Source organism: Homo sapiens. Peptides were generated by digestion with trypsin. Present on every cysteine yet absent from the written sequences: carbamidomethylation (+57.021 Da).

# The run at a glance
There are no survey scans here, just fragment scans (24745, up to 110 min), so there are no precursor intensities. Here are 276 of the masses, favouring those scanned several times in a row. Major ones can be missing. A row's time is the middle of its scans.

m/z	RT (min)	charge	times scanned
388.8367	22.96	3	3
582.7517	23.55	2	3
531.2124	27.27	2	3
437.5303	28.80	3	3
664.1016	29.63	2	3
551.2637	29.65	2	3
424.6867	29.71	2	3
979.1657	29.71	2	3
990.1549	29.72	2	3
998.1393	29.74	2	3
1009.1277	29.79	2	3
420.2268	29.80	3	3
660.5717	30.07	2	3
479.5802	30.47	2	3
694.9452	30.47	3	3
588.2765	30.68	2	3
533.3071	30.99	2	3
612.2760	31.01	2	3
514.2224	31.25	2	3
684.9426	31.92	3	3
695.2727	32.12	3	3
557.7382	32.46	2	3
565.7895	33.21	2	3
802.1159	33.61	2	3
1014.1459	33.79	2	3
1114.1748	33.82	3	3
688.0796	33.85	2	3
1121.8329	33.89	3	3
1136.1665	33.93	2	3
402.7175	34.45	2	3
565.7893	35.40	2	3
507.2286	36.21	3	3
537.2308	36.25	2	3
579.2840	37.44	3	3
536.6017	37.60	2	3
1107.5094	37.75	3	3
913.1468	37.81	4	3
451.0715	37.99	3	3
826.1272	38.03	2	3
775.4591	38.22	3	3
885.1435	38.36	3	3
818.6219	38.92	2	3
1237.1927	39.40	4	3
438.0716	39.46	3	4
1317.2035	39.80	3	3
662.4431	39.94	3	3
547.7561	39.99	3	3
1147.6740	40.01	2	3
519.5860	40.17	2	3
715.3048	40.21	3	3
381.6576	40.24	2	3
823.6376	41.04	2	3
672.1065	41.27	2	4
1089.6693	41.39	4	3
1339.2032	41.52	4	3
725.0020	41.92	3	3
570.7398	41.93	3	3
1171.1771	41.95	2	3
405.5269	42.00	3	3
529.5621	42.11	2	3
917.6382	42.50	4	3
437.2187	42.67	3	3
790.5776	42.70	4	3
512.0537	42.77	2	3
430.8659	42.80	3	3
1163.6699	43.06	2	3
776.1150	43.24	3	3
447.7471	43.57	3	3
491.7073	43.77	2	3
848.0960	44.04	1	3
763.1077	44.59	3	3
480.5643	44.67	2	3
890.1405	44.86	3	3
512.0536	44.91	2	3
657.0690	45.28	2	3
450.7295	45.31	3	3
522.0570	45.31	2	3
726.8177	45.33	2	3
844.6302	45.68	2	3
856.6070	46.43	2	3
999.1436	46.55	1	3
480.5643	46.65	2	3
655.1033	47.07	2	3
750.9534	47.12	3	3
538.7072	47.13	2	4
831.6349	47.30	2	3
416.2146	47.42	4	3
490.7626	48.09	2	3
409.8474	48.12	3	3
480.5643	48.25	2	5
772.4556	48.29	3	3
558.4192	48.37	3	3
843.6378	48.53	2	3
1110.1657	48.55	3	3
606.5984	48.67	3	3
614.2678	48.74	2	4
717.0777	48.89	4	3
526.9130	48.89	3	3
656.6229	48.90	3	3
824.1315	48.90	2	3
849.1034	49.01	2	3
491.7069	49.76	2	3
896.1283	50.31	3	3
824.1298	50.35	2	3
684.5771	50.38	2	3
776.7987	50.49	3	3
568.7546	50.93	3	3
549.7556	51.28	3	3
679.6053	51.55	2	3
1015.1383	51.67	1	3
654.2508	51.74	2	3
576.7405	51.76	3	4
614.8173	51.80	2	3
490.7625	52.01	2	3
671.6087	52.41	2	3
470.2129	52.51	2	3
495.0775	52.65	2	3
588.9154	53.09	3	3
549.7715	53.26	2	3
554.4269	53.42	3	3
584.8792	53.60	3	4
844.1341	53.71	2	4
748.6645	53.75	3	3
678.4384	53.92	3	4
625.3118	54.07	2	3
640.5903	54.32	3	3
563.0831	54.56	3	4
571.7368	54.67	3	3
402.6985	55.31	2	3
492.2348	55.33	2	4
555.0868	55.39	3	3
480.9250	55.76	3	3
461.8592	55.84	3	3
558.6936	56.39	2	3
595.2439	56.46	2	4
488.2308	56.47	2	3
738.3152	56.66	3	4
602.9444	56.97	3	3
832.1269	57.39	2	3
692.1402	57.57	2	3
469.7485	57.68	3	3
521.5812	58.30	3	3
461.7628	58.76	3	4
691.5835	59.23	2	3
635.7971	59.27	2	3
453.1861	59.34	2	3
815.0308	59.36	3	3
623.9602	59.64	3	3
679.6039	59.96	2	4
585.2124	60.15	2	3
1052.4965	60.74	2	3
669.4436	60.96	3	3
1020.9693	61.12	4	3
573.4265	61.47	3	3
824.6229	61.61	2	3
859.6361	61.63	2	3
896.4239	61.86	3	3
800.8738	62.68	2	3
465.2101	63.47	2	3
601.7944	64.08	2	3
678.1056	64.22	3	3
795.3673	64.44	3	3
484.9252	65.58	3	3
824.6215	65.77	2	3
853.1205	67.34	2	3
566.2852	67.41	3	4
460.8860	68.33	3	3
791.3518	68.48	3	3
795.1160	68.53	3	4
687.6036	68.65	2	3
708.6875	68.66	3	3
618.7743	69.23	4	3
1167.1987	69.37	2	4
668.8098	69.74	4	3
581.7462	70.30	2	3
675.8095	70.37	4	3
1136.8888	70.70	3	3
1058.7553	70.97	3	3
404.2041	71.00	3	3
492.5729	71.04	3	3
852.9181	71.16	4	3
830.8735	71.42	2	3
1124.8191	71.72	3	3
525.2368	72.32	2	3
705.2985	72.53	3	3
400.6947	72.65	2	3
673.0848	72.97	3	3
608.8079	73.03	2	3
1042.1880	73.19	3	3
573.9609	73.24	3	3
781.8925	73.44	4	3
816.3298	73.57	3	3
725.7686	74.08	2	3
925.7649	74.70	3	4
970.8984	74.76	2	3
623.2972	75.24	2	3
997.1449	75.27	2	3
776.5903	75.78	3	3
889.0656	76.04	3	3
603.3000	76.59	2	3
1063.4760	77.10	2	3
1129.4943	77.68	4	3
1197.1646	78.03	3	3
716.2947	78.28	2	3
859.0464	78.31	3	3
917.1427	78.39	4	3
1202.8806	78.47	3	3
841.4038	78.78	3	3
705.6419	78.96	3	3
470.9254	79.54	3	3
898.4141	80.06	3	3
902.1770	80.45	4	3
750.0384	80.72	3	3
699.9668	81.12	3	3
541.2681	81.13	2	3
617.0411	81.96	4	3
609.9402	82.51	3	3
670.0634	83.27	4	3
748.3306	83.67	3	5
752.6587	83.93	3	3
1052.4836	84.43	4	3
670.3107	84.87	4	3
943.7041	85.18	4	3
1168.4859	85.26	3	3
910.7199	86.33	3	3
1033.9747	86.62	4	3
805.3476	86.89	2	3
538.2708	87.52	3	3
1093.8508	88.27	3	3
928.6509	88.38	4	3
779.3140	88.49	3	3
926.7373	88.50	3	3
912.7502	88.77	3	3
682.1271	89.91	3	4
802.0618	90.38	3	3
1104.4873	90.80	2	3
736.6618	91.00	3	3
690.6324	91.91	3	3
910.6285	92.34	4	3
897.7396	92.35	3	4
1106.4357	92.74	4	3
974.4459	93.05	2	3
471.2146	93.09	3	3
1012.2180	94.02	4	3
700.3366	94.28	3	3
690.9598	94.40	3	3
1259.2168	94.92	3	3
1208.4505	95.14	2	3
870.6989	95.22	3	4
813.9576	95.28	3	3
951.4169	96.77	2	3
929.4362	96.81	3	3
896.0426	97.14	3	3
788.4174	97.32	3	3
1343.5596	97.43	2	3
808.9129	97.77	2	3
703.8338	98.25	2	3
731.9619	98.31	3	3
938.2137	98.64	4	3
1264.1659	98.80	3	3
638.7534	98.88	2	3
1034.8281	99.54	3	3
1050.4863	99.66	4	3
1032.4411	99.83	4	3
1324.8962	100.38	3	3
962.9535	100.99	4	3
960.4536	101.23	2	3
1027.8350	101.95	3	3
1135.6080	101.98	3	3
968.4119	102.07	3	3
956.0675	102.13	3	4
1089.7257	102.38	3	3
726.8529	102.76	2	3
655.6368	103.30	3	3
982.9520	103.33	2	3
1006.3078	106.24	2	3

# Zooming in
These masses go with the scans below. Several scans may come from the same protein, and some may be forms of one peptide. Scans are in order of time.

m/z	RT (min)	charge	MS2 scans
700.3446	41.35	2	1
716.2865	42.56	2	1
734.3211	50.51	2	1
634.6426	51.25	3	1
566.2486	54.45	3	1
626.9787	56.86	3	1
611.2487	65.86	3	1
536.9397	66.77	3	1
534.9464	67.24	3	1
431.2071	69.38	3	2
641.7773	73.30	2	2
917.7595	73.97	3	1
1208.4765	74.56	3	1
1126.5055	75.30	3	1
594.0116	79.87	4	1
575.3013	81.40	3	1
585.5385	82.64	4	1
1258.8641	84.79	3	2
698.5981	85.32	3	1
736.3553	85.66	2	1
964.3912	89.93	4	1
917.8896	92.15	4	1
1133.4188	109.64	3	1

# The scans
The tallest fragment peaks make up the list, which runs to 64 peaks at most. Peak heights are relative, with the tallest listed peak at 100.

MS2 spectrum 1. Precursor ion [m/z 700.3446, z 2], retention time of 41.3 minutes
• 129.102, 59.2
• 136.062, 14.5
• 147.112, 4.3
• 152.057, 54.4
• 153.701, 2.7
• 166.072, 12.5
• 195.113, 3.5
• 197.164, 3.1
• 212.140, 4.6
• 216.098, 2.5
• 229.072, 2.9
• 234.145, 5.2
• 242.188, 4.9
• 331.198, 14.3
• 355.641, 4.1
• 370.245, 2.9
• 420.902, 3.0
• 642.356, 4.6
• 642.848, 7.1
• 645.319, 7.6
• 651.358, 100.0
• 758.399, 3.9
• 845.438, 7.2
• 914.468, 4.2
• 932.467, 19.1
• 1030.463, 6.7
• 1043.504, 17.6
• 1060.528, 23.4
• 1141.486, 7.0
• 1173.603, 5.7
Assignments:
129.102 y1-H2O
147.112 y1
216.098 int. QS
234.145 y2
242.188 b2
331.198 y3
370.245 b3
645.319 y7-H3PO4
651.358 parent-H3PO4++
758.399 y8-H3PO4
845.438 y9-H3PO4
932.467 y10-H3PO4
1030.463 y10
1060.528 y11-H3PO4
1141.486 y11-NH3
1173.603 y12-H3PO4
Proposed sequence: KIQSSLSSAS[+79.9663]PSK [0.55]; KIQSSLSS[+79.9663]ASPSK [0.20]; KIQSSLS[+79.9663]SASPSK [0.20]
Positional isomers that this scan does not fully resolve.

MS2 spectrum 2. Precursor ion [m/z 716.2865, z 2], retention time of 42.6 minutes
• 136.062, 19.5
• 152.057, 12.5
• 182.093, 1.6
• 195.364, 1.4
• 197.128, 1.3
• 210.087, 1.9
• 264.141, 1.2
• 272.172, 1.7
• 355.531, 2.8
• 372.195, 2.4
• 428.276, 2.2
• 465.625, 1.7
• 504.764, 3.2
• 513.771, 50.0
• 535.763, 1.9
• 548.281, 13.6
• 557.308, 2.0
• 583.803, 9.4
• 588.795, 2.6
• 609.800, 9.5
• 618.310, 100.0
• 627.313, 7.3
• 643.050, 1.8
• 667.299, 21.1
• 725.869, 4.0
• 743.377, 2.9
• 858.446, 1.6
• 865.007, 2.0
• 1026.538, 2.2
Assignments:
272.172 y2
372.195 y6++
428.276 y3
504.764 y9-H2O++
513.771 y9++
548.281 y10-H3PO4++
557.308 y4
583.803 y11-H3PO4++
667.299 parent-H3PO4++
743.377 y6
1026.538 y9
Proposed sequence: S[+79.9663]AS[+79.9663]PSVGEERPR [0.99]

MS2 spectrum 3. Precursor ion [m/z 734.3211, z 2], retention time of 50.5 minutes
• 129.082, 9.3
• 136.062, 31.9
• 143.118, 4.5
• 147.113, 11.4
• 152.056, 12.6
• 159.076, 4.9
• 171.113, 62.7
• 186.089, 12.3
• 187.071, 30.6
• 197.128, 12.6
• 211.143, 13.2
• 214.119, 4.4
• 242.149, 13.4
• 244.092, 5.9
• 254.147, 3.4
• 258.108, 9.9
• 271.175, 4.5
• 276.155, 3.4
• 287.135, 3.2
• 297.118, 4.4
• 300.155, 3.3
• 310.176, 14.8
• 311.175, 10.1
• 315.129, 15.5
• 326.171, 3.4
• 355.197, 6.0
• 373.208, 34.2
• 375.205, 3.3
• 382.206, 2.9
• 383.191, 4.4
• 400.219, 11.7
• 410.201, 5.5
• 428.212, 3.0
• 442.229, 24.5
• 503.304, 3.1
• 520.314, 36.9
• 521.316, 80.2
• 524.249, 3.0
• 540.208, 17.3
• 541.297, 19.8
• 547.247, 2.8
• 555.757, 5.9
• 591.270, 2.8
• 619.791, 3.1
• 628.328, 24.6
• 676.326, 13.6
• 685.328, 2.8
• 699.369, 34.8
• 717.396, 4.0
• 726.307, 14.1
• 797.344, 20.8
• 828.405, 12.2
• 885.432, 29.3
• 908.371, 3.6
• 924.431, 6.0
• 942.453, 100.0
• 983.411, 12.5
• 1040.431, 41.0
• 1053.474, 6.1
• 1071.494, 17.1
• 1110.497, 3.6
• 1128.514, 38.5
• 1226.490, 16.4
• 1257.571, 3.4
Assignments:
143.118 a2
147.113 y1
159.076 int. AS
171.113 b2
186.089 int. GAG
187.071 int. GE
242.149 b3
244.092 int. GEG
258.108 int. AGE
276.155 y2
315.129 int. GAGE
355.197 y3-H2O
373.208 y3
400.219 a5
410.201 b5-H2O
428.212 b5
442.229 y4-H3PO4
524.249 b7-H2O
540.208 y4
541.297 y5-H3PO4
628.328 y6-H3PO4
685.328 parent-H3PO4++
699.369 y7-H3PO4
726.307 y6
797.344 y7
828.405 y8-H3PO4
885.432 y9-H3PO4
908.371 y8-H2O
942.453 y10-H3PO4
983.411 y9
1040.431 y10
1071.494 y11-H3PO4
1128.514 y12-H3PO4
1226.490 y12
Proposed sequence: LGAGEGGEASVS[+79.9663]PEK [0.99]

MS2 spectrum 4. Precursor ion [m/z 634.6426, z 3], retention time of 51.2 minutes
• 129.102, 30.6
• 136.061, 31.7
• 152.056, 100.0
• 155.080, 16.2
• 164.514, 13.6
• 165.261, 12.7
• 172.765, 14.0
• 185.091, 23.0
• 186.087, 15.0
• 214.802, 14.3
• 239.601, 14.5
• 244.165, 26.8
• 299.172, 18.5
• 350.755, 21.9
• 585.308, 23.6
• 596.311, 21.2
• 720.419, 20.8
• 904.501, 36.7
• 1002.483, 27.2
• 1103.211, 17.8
Assignments:
129.102 y1-H2O
186.087 b2
244.165 y2
299.172 b3
720.419 y7-H3PO4
904.501 y9-H3PO4
1002.483 y9
Proposed sequence: QGLGPASTTSPSPGPRS[+79.9663]PK [0.80]; QGLGPASTTSPS[+79.9663]PGPRSPK [0.05]
Positional isomers that this scan does not fully resolve.

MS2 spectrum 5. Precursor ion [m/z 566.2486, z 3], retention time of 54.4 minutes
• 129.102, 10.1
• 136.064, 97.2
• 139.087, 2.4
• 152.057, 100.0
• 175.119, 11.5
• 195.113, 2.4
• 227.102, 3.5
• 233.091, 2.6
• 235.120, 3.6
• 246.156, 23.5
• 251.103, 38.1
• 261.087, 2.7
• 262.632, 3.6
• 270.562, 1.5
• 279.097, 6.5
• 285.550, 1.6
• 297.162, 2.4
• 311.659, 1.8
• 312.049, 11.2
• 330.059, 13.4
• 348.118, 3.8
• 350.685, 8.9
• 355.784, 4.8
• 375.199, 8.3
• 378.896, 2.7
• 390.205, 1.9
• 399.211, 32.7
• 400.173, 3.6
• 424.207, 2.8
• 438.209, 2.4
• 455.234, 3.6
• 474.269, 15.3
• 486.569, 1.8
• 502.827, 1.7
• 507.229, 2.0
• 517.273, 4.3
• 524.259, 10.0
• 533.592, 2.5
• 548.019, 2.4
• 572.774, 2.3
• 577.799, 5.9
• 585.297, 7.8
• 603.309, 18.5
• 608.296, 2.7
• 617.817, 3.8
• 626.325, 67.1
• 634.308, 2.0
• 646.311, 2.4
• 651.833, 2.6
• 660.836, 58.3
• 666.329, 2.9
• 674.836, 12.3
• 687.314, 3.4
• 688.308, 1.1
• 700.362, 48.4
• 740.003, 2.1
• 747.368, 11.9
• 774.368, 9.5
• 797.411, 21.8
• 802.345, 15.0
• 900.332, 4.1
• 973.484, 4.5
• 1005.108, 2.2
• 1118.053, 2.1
Assignments:
175.119 y1
195.113 int. PP
227.102 int. PE
246.156 y2
251.103 a2
261.087 b2-H2O
279.097 b2
348.118 b3-H3PO4
350.685 y6++
375.199 y3
390.205 y7-H2O++
399.211 y7++
455.234 int. PSRN
474.269 y4
533.592 parent-H3PO4+++
577.799 y10++
585.297 y5-H2O
603.309 y5
617.817 y11-NH3++
626.325 y11++
660.836 y12-H3PO4++
688.308 b6-H3PO4
700.362 y6
797.411 y7
802.345 b7-H3PO4
900.332 b7
Proposed sequence: DYS[+79.9663]PSRNPPEVEAR [0.99]

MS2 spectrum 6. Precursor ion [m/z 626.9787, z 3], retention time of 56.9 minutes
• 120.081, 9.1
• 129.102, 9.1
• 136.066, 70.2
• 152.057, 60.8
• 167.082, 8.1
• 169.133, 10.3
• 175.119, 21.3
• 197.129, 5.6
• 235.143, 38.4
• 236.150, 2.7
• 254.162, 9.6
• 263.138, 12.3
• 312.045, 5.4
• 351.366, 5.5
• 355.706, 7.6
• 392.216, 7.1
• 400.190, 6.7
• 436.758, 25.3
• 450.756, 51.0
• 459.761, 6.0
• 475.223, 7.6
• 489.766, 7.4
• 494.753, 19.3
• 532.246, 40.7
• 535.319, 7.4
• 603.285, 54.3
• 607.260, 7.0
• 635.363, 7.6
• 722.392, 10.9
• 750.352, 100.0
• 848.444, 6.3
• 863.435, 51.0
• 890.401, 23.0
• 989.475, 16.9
Assignments:
120.081 imm F
169.133 int. PV-CO
175.119 y1
197.129 int. PV
236.150 b2-H2O
254.162 b2
400.190 y3-H2O
459.761 b9-H3PO4++
475.223 y4
532.246 y5
603.285 y6
635.363 b6-H2O
722.392 b7-H3PO4
750.352 y7
863.435 y8
Proposed sequence: RPKPSSS[+79.9663]PVIFAGGQDR [0.60]; RPKPS[+79.9663]SSPVIFAGGQDR [0.20]; RPKPSS[+79.9663]SPVIFAGGQDR [0.15]
Positional isomers that this scan does not fully resolve.

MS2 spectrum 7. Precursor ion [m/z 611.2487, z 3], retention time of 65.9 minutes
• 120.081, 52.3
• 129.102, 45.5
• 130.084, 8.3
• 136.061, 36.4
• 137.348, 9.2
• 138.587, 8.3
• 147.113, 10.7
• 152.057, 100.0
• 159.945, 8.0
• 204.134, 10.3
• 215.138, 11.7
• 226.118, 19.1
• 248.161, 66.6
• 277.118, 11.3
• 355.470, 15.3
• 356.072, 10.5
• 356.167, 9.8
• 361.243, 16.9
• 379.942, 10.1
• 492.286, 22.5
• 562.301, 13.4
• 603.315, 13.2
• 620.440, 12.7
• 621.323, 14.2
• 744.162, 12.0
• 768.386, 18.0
Assignments:
120.081 imm F
129.102 y1-H2O
147.113 y1
248.161 y2
361.243 y3
492.286 y4
603.315 y5-H2O
621.323 y5
768.386 y6
Proposed sequence: SQHS[+79.9663]SGNGNDFEMITK [0.35]; SQHSS[+79.9663]GNGNDFEMITK [0.30]; S[+79.9663]QHSSGNGNDFEMITK [0.25]
Positional isomers that this scan does not fully resolve.

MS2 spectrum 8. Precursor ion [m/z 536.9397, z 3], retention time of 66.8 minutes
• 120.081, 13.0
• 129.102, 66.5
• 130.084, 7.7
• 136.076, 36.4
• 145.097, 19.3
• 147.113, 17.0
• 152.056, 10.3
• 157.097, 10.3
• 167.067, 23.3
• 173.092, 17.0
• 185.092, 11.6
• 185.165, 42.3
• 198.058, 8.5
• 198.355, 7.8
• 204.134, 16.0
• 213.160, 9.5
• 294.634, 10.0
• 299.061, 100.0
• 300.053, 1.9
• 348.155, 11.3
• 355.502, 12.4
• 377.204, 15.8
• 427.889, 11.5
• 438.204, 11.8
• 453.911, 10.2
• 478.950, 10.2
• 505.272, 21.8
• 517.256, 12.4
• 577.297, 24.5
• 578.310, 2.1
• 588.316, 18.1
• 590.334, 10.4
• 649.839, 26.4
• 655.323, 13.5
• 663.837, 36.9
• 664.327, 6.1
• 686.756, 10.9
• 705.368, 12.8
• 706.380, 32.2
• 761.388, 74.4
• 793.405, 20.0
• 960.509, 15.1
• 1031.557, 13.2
Assignments:
120.081 imm F
129.102 y1-H2O
130.084 y1-NH3
147.113 y1
185.165 a2
204.134 y2
213.160 b2
577.297 y5
649.839 y13-H3PO4++
664.327 y6
706.380 y14-H3PO4++
761.388 y7
960.509 y9
1031.557 y10
Proposed sequence: VLS[+79.9663]PTAAKPSPFEGK [0.95]

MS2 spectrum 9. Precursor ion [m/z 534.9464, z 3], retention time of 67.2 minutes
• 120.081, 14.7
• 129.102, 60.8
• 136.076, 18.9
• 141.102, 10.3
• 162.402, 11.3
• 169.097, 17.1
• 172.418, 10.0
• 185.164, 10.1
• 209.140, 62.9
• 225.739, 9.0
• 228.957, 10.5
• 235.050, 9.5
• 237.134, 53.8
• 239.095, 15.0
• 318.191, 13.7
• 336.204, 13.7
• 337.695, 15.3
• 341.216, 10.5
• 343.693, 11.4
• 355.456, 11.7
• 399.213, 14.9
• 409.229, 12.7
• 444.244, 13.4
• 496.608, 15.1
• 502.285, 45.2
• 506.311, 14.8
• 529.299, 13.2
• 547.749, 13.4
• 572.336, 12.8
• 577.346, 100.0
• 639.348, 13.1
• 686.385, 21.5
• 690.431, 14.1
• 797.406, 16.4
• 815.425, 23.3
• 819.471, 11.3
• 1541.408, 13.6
Assignments:
129.102 y1-H2O
209.140 a2
237.134 b2
318.191 b3-H2O
336.204 b3
341.216 int. VLGA
343.693 y6-H3PO4++
444.244 y4-H3PO4
502.285 parent-H3PO4+++
506.311 b5
572.336 y5-H3PO4
577.346 b6
686.385 y6-H3PO4
690.431 b7
815.425 y7-H3PO4
819.471 b8
Proposed sequence: HVVLGAIENKVES[+79.9663]K [0.99]

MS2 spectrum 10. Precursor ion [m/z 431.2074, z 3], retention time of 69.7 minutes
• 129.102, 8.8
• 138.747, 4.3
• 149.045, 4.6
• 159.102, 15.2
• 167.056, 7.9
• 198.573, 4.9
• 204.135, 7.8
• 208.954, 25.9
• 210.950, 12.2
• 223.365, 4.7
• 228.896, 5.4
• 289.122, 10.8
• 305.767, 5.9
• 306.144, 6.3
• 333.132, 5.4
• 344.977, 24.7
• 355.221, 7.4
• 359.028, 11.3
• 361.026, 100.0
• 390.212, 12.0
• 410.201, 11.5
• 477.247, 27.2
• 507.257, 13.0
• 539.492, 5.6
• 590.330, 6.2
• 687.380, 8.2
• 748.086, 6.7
Assignments:
129.102 y1-H2O
204.135 y2
390.212 y3
410.201 b4-H3PO4
477.247 y4
507.257 b5-H3PO4
590.330 y5
687.380 y6
Proposed sequence: DKS[+79.9663]PPPLSWGK [0.99]

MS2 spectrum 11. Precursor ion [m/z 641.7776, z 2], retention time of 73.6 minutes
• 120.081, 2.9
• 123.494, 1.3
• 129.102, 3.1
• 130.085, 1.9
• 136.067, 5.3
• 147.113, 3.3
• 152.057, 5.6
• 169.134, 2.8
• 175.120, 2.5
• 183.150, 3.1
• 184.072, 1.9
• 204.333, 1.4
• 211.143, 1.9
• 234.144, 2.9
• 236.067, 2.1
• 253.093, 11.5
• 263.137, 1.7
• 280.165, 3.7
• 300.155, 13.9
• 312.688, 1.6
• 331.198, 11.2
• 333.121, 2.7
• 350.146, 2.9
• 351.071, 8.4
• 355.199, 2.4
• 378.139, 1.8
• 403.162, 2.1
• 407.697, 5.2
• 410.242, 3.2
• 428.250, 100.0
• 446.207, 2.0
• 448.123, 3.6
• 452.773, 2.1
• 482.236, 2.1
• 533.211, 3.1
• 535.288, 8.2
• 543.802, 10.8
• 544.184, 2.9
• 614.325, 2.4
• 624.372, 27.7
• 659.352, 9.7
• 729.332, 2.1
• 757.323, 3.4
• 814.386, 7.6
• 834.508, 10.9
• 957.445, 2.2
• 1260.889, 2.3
Assignments:
129.102 y1-H2O
130.085 y1-NH3
147.113 y1
183.150 int. PL-CO
184.072 b2-H3PO4
211.143 int. PL
234.144 y2
312.688 y6++
331.198 y3
351.071 b3-H3PO4
410.242 y4-H2O
428.250 y4
448.123 b4-H3PO4
624.372 y6
757.323 b7-H3PO4
834.508 y8
Proposed sequence: S[+79.9663]NS[+79.9663]PLPVPPSK [0.99]

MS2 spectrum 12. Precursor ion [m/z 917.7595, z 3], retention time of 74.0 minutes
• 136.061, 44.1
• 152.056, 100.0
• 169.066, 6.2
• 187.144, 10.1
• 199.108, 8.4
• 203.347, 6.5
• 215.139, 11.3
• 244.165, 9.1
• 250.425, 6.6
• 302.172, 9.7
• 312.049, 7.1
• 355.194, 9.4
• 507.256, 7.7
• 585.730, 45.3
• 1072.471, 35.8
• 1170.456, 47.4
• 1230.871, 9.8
Assignments:
187.144 a2
199.108 int. PT
215.139 b2
244.165 y2
302.172 b3
585.730 y10++
1072.471 y10-H3PO4
1170.456 y10
Proposed sequence: TLSPTPASATAPTSQGIPTSDEEST[+79.9663]PK [0.30]; TLSPTPASATAPTSQGIPTSDEES[+79.9663]TPK [0.15]; TLSPTPASATAPTSQGIPTS[+79.9663]DEESTPK [0.05]; anything else [0.50]
Positional isomers that this scan does not fully resolve.

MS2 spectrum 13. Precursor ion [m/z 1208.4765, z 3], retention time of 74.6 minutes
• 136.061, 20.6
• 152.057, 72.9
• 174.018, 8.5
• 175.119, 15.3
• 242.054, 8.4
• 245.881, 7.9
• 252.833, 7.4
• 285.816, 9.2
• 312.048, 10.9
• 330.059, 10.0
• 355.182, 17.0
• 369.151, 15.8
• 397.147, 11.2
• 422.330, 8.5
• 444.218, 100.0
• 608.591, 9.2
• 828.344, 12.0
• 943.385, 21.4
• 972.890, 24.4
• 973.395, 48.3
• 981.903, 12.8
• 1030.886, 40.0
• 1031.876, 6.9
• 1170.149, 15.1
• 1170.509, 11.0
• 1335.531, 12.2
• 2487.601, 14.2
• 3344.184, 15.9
Assignments:
175.119 y1
369.151 a4
397.147 b4
444.218 y4
828.344 b9
943.385 b10
981.903 y19-H3PO4++
1030.886 y19++
Proposed sequence: DSGHGSTSVDSEGFSIPDTGSHCSSEYAASS[+79.9663]PGDR [0.45]; DSGHGSTSVDSEGFSIPDTGSHCSSEYAAS[+79.9663]SPGDR [0.05]; anything else [0.50]
Positional isomers that this scan does not fully resolve.

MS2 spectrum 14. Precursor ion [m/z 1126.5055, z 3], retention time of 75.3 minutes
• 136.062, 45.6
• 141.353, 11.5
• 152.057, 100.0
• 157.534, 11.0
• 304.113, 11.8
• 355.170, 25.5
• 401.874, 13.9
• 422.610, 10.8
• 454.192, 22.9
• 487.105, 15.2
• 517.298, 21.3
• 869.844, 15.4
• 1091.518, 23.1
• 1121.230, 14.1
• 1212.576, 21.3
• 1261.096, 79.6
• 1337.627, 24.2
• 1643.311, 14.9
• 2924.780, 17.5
Assignments:
304.113 b3
517.298 y4
1212.576 y25++
1261.096 y26++
Proposed sequence: ESSVSVTS[+79.9663]PSGVSSSTSGGVSSTSNMHGSLLQEK [0.25]; ESSVS[+79.9663]VTSPSGVSSSTSGGVSSTSNMHGSLLQEK [0.25]; ESSVSVT[+79.9663]SPSGVSSSTSGGVSSTSNMHGSLLQEK [0.05]; anything else [0.45]
Positional isomers that this scan does not fully resolve.

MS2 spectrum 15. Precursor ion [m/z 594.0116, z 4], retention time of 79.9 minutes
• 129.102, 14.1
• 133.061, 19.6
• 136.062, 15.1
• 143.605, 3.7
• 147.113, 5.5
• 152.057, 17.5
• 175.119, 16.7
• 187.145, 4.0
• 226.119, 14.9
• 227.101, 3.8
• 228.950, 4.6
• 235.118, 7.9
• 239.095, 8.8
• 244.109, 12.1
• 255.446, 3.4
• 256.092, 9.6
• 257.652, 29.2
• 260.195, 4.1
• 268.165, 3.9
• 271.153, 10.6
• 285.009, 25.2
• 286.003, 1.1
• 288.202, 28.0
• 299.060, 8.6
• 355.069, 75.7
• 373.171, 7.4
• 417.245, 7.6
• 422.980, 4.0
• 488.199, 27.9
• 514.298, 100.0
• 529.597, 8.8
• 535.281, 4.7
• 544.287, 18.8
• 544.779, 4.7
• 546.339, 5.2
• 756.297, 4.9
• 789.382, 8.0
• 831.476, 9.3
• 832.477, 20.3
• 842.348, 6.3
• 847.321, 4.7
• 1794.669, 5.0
Assignments:
175.119 y1
226.119 b2-H2O
227.101 b2-NH3
235.118 int. PH
257.652 y4++
268.165 int. PLG
288.202 y2
373.171 b3
417.245 y3
488.199 b4
514.298 y4
789.382 y7
842.348 b7
Proposed sequence: DKEDPQEMPHS[+79.9663]PLGSMPEIR [0.85]; anything else [0.15]

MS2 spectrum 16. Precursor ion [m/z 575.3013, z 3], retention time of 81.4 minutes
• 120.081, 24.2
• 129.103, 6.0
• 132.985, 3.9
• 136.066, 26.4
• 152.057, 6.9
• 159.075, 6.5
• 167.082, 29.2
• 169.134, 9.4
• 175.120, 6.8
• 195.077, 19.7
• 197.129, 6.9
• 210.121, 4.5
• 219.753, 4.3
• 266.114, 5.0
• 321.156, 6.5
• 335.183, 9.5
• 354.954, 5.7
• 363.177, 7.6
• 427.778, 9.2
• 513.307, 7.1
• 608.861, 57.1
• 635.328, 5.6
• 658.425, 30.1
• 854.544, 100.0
Assignments:
159.075 b2
169.134 int. PV-CO
175.120 y1
197.129 int. PV
363.177 int. PAGH
427.778 y8++
608.861 y12++
658.425 y6
854.544 y8
Proposed sequence: ASPAT[+79.9663]PAGHPVSGLLLR [0.65]; AS[+79.9663]PATPAGHPVSGLLLR [0.25]
Positional isomers that this scan does not fully resolve.

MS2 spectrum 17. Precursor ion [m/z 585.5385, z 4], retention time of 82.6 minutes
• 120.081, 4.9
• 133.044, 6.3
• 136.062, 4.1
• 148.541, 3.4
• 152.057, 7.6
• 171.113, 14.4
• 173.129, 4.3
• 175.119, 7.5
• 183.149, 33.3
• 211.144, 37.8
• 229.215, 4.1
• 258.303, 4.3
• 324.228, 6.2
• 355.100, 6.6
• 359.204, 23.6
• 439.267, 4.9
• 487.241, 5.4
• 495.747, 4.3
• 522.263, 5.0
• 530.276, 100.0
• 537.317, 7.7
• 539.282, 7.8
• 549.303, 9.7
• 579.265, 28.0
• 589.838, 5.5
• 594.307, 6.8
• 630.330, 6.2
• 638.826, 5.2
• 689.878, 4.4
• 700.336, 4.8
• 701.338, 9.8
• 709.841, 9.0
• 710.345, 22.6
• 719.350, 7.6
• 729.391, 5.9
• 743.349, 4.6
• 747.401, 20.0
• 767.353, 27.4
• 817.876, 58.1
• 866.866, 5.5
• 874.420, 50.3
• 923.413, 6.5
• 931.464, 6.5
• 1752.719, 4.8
Assignments:
133.044 imm C(cam)
171.113 b2
175.119 y1
183.149 int. LP-CO
211.144 int. LP
324.228 int. LPL
359.204 y3
530.276 y10-H3PO4++
579.265 y10++
594.307 y11-H3PO4++
700.336 int. PLLTDC
709.841 y13-H3PO4++
767.353 y14-H3PO4++
817.876 y15-H3PO4++
866.866 y15++
874.420 y16-H3PO4++
923.413 y16++
Proposed sequence: LGLPLLTDCAQPSRPHGS[+79.9663]PSR [0.90]; LGLPLLTDCAQPS[+79.9663]RPHGSPSR [0.05]
Positional isomers that this scan does not fully resolve.

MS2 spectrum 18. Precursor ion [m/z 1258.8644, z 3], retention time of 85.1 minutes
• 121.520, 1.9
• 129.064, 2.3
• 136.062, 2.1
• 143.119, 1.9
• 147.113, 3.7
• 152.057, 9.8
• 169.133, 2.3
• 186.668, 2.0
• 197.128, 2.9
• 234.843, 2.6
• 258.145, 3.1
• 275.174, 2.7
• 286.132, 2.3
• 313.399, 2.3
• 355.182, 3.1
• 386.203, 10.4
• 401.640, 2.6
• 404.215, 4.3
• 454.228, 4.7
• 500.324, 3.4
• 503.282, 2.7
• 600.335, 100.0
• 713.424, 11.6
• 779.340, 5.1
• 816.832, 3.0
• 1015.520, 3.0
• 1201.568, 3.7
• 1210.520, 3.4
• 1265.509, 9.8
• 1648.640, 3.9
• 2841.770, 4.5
Assignments:
147.113 y1
169.133 int. PV-CO
197.128 int. PV
258.145 y2-NH3
275.174 y2
386.203 y3-H2O
404.215 y3
454.228 int. PVEQ
503.282 y4
600.335 y5
713.424 y6
779.340 b7
816.832 b15-NH3++
1265.509 b11
Proposed sequence: NGFPHPEPDCNPSEAASEESNS[+79.9663]EIEQEIPVEQK [0.25]; NGFPHPEPDCNPSEAASEES[+79.9663]NSEIEQEIPVEQK [0.20]; NGFPHPEPDCNPS[+79.9663]EAASEESNSEIEQEIPVEQK [0.20]; NGFPHPEPDCNPSEAAS[+79.9663]EESNSEIEQEIPVEQK [0.20]
Positional isomers that this scan does not fully resolve.

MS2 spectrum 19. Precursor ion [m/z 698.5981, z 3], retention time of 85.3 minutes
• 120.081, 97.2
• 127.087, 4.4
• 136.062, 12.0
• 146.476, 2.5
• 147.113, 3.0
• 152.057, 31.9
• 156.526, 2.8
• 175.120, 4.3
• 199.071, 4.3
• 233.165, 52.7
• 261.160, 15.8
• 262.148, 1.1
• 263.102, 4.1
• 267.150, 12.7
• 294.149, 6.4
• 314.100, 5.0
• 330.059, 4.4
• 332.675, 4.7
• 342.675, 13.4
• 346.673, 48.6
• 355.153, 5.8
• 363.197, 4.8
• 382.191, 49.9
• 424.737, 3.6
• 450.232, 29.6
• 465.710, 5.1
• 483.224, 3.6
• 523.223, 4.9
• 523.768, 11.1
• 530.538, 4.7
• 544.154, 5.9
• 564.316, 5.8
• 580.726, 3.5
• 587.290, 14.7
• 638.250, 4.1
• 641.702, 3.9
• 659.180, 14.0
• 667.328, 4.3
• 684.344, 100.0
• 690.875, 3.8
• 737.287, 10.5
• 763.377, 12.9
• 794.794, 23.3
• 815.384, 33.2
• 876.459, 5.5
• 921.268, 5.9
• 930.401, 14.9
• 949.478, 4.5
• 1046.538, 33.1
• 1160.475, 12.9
Assignments:
120.081 imm F
175.120 y1
233.165 a2
261.160 b2
262.148 y2
263.102 int. FD
294.149 y5++
342.675 y6++
363.197 y3
450.232 y4
465.710 y8++
523.223 y9++
587.290 y5
638.250 y11++
684.344 y6
737.287 y13-H3PO4++
794.794 y14-H3PO4++
815.384 y7
930.401 y8
1160.475 y10
Proposed sequence: IFFDT[+79.9663]DDDDDMPHSTSR [0.99]

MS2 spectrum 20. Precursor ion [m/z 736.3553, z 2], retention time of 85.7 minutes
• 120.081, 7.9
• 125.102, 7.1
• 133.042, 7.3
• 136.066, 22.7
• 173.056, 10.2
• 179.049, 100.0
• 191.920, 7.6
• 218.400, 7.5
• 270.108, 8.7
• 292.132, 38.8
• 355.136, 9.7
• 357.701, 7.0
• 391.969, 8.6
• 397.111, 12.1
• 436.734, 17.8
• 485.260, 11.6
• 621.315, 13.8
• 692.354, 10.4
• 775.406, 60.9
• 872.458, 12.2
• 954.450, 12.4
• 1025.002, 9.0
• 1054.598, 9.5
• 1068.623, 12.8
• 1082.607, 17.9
Assignments:
173.056 b2
436.734 y7++
775.406 y6
872.458 y7
Proposed sequence: DGQDIAPGSNWRR [0.90]

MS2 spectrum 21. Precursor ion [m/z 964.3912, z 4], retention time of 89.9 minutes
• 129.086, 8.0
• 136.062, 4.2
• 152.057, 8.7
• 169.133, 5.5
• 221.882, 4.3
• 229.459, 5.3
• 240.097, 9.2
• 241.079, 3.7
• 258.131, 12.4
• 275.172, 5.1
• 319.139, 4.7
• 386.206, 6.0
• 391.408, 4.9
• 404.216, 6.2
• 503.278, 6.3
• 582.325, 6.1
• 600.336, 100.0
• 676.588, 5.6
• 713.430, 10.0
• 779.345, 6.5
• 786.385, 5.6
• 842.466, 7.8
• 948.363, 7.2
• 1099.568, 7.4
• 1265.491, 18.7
Assignments:
275.172 y2
319.139 b3
386.206 y3-H2O
404.216 y3
503.278 y4
582.325 y5-H2O
600.336 y5
713.430 y6
779.345 b7
842.466 y7
1099.568 y9
1265.491 b11
Proposed sequence: NGFPHPEPDCNPS[+79.9663]EAASEESNS[+79.9663]EIEQEIPVEQK [0.15]; NGFPHPEPDCNPSEAAS[+79.9663]EESNS[+79.9663]EIEQEIPVEQK [0.15]; NGFPHPEPDCNPSEAASEES[+79.9663]NS[+79.9663]EIEQEIPVEQK [0.15]; NGFPHPEPDCNPS[+79.9663]EAAS[+79.9663]EESNSEIEQEIPVEQK [0.15]; anything else [0.40]
Positional isomers that this scan does not fully resolve.

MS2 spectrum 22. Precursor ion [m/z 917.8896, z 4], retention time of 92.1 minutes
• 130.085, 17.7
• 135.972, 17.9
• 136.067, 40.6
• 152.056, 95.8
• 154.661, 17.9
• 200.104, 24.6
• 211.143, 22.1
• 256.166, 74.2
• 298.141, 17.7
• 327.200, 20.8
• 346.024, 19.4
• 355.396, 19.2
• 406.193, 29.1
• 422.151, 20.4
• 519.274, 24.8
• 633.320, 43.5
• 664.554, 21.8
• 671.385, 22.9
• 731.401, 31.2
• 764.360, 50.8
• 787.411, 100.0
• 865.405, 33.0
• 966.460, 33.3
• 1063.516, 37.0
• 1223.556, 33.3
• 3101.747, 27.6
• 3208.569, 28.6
Assignments:
130.085 y1-NH3
256.166 b3
406.193 y4
519.274 y5
633.320 y6
731.401 b7
764.360 y7
865.405 y8
966.460 y9
Proposed sequence: AALLAQYADVTDEEDEADEKDDS[+79.9663]GATTMNIGSDK [0.35]; AALLAQYADVT[+79.9663]DEEDEADEKDDSGATTMNIGSDK [0.20]; anything else [0.45]
Positional isomers that this scan does not fully resolve.

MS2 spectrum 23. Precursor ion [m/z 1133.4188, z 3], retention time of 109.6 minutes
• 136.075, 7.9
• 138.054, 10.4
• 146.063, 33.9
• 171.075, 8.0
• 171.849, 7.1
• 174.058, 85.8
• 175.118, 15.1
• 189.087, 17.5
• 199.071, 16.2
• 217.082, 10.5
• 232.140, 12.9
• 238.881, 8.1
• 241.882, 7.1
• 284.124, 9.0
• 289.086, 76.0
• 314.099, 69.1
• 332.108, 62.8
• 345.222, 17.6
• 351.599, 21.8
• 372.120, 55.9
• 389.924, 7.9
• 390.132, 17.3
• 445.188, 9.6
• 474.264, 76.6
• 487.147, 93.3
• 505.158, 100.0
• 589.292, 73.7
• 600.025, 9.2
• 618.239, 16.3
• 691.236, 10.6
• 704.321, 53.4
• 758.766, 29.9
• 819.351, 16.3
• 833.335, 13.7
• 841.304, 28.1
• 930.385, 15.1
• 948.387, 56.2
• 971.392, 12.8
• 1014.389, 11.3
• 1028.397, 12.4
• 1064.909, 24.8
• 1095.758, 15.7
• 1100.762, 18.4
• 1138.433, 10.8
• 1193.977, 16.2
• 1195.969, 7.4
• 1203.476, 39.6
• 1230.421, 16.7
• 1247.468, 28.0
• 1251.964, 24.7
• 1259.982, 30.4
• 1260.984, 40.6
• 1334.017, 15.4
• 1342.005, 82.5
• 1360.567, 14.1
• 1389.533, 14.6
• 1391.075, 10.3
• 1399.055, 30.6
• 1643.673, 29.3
Assignments:
136.075 imm Y
175.118 y1
232.140 y2
284.124 int. GPE
345.222 y3
474.264 y4
589.292 y5
704.321 y6
819.351 y7
930.385 y8-H2O
948.387 y8
1100.762 parent-H3PO4+++
1230.421 y10
1247.468 y11-H3PO4
1360.567 y12-H3PO4
1643.673 y15-H3PO4
Proposed sequence: MDT[+79.9663]DLYDEFGNYIGPELDS[+79.9663]DEDDDELGR [0.55]; MDTDLY[+79.9663]DEFGNYIGPELDS[+79.9663]DEDDDELGR [0.25]; MDTDLYDEFGNY[+79.9663]IGPELDS[+79.9663]DEDDDELGR [0.05]
Positional isomers that this scan does not fully resolve.

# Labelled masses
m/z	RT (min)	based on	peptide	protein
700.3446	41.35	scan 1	KIQSSLSSAS[+79.9663]PSK (site uncertain)	OBI1
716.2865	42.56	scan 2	S[+79.9663]AS[+79.9663]PSVGEERPR	PHRF1
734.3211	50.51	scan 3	LGAGEGGEASVS[+79.9663]PEK	TCOF1
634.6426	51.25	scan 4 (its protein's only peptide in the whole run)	QGLGPASTTSPSPGPRS[+79.9663]PK (site uncertain)	ARHGAP4 (rests on one peptide)
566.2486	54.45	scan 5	DYS[+79.9663]PSRNPPEVEAR	FBRSL1
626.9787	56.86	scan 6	RPKPSSS[+79.9663]PVIFAGGQDR (site uncertain)	PCBP2
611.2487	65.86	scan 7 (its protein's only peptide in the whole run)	SQHS[+79.9663]SGNGNDFEMITK (site uncertain)	SEC62 (rests on one peptide)
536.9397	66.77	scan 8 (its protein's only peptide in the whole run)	VLS[+79.9663]PTAAKPSPFEGK	PPP1R10 (rests on one peptide)
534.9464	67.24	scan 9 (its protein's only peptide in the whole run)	HVVLGAIENKVES[+79.9663]K	NAA10 (rests on one peptide)
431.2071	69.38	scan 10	DKS[+79.9663]PPPLSWGK	TASOR
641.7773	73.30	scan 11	S[+79.9663]NS[+79.9663]PLPVPPSK	SRSF6
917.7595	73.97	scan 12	TLSPTPASATAPTSQGIPTSDEEST[+79.9663]PK (only a guess)	INCENP, if the peptide is right
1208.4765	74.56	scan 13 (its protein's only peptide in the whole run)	DSGHGSTSVDSEGFSIPDTGSHCSSEYAASS[+79.9663]PGDR (only a guess)	PMS2, if the peptide is right (rests on one peptide)
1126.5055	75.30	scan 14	ESSVSVTS[+79.9663]PSGVSSSTSGGVSSTSNMHGSLLQEK (only a guess)	NCOA3, if the peptide is right
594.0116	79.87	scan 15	DKEDPQEMPHS[+79.9663]PLGSMPEIR	SP110
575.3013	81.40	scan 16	ASPAT[+79.9663]PAGHPVSGLLLR (site uncertain)	FBRSL1
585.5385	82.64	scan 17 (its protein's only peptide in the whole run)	LGLPLLTDCAQPSRPHGS[+79.9663]PSR (site uncertain)	ELL (rests on one peptide)
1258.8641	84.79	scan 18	NGFPHPEPDCNPSEAASEESNS[+79.9663]EIEQEIPVEQK (site uncertain)	DDX21
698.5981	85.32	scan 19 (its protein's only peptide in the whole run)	IFFDT[+79.9663]DDDDDMPHSTSR	PJA1 (rests on one peptide)
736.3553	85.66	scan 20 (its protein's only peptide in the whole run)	DGQDIAPGSNWRR	CDON (rests on one peptide)
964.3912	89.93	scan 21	NGFPHPEPDCNPS[+79.9663]EAASEESNS[+79.9663]EIEQEIPVEQK (only a guess)	DDX21, if the peptide is right
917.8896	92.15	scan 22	AALLAQYADVTDEEDEADEKDDS[+79.9663]GATTMNIGSDK (only a guess)	CCDC43, if the peptide is right
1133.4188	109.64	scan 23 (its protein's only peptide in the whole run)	MDT[+79.9663]DLYDEFGNYIGPELDS[+79.9663]DEDDDELGR (site uncertain)	EFTUD2 (rests on one peptide)

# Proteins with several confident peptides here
- Scans 5 and 16: 2 peptides of Fibrosin-1-like protein (FBRSL1, Q9HCM7). These scans cover residues 789-805 and 1032-1045 of its 1045 residues.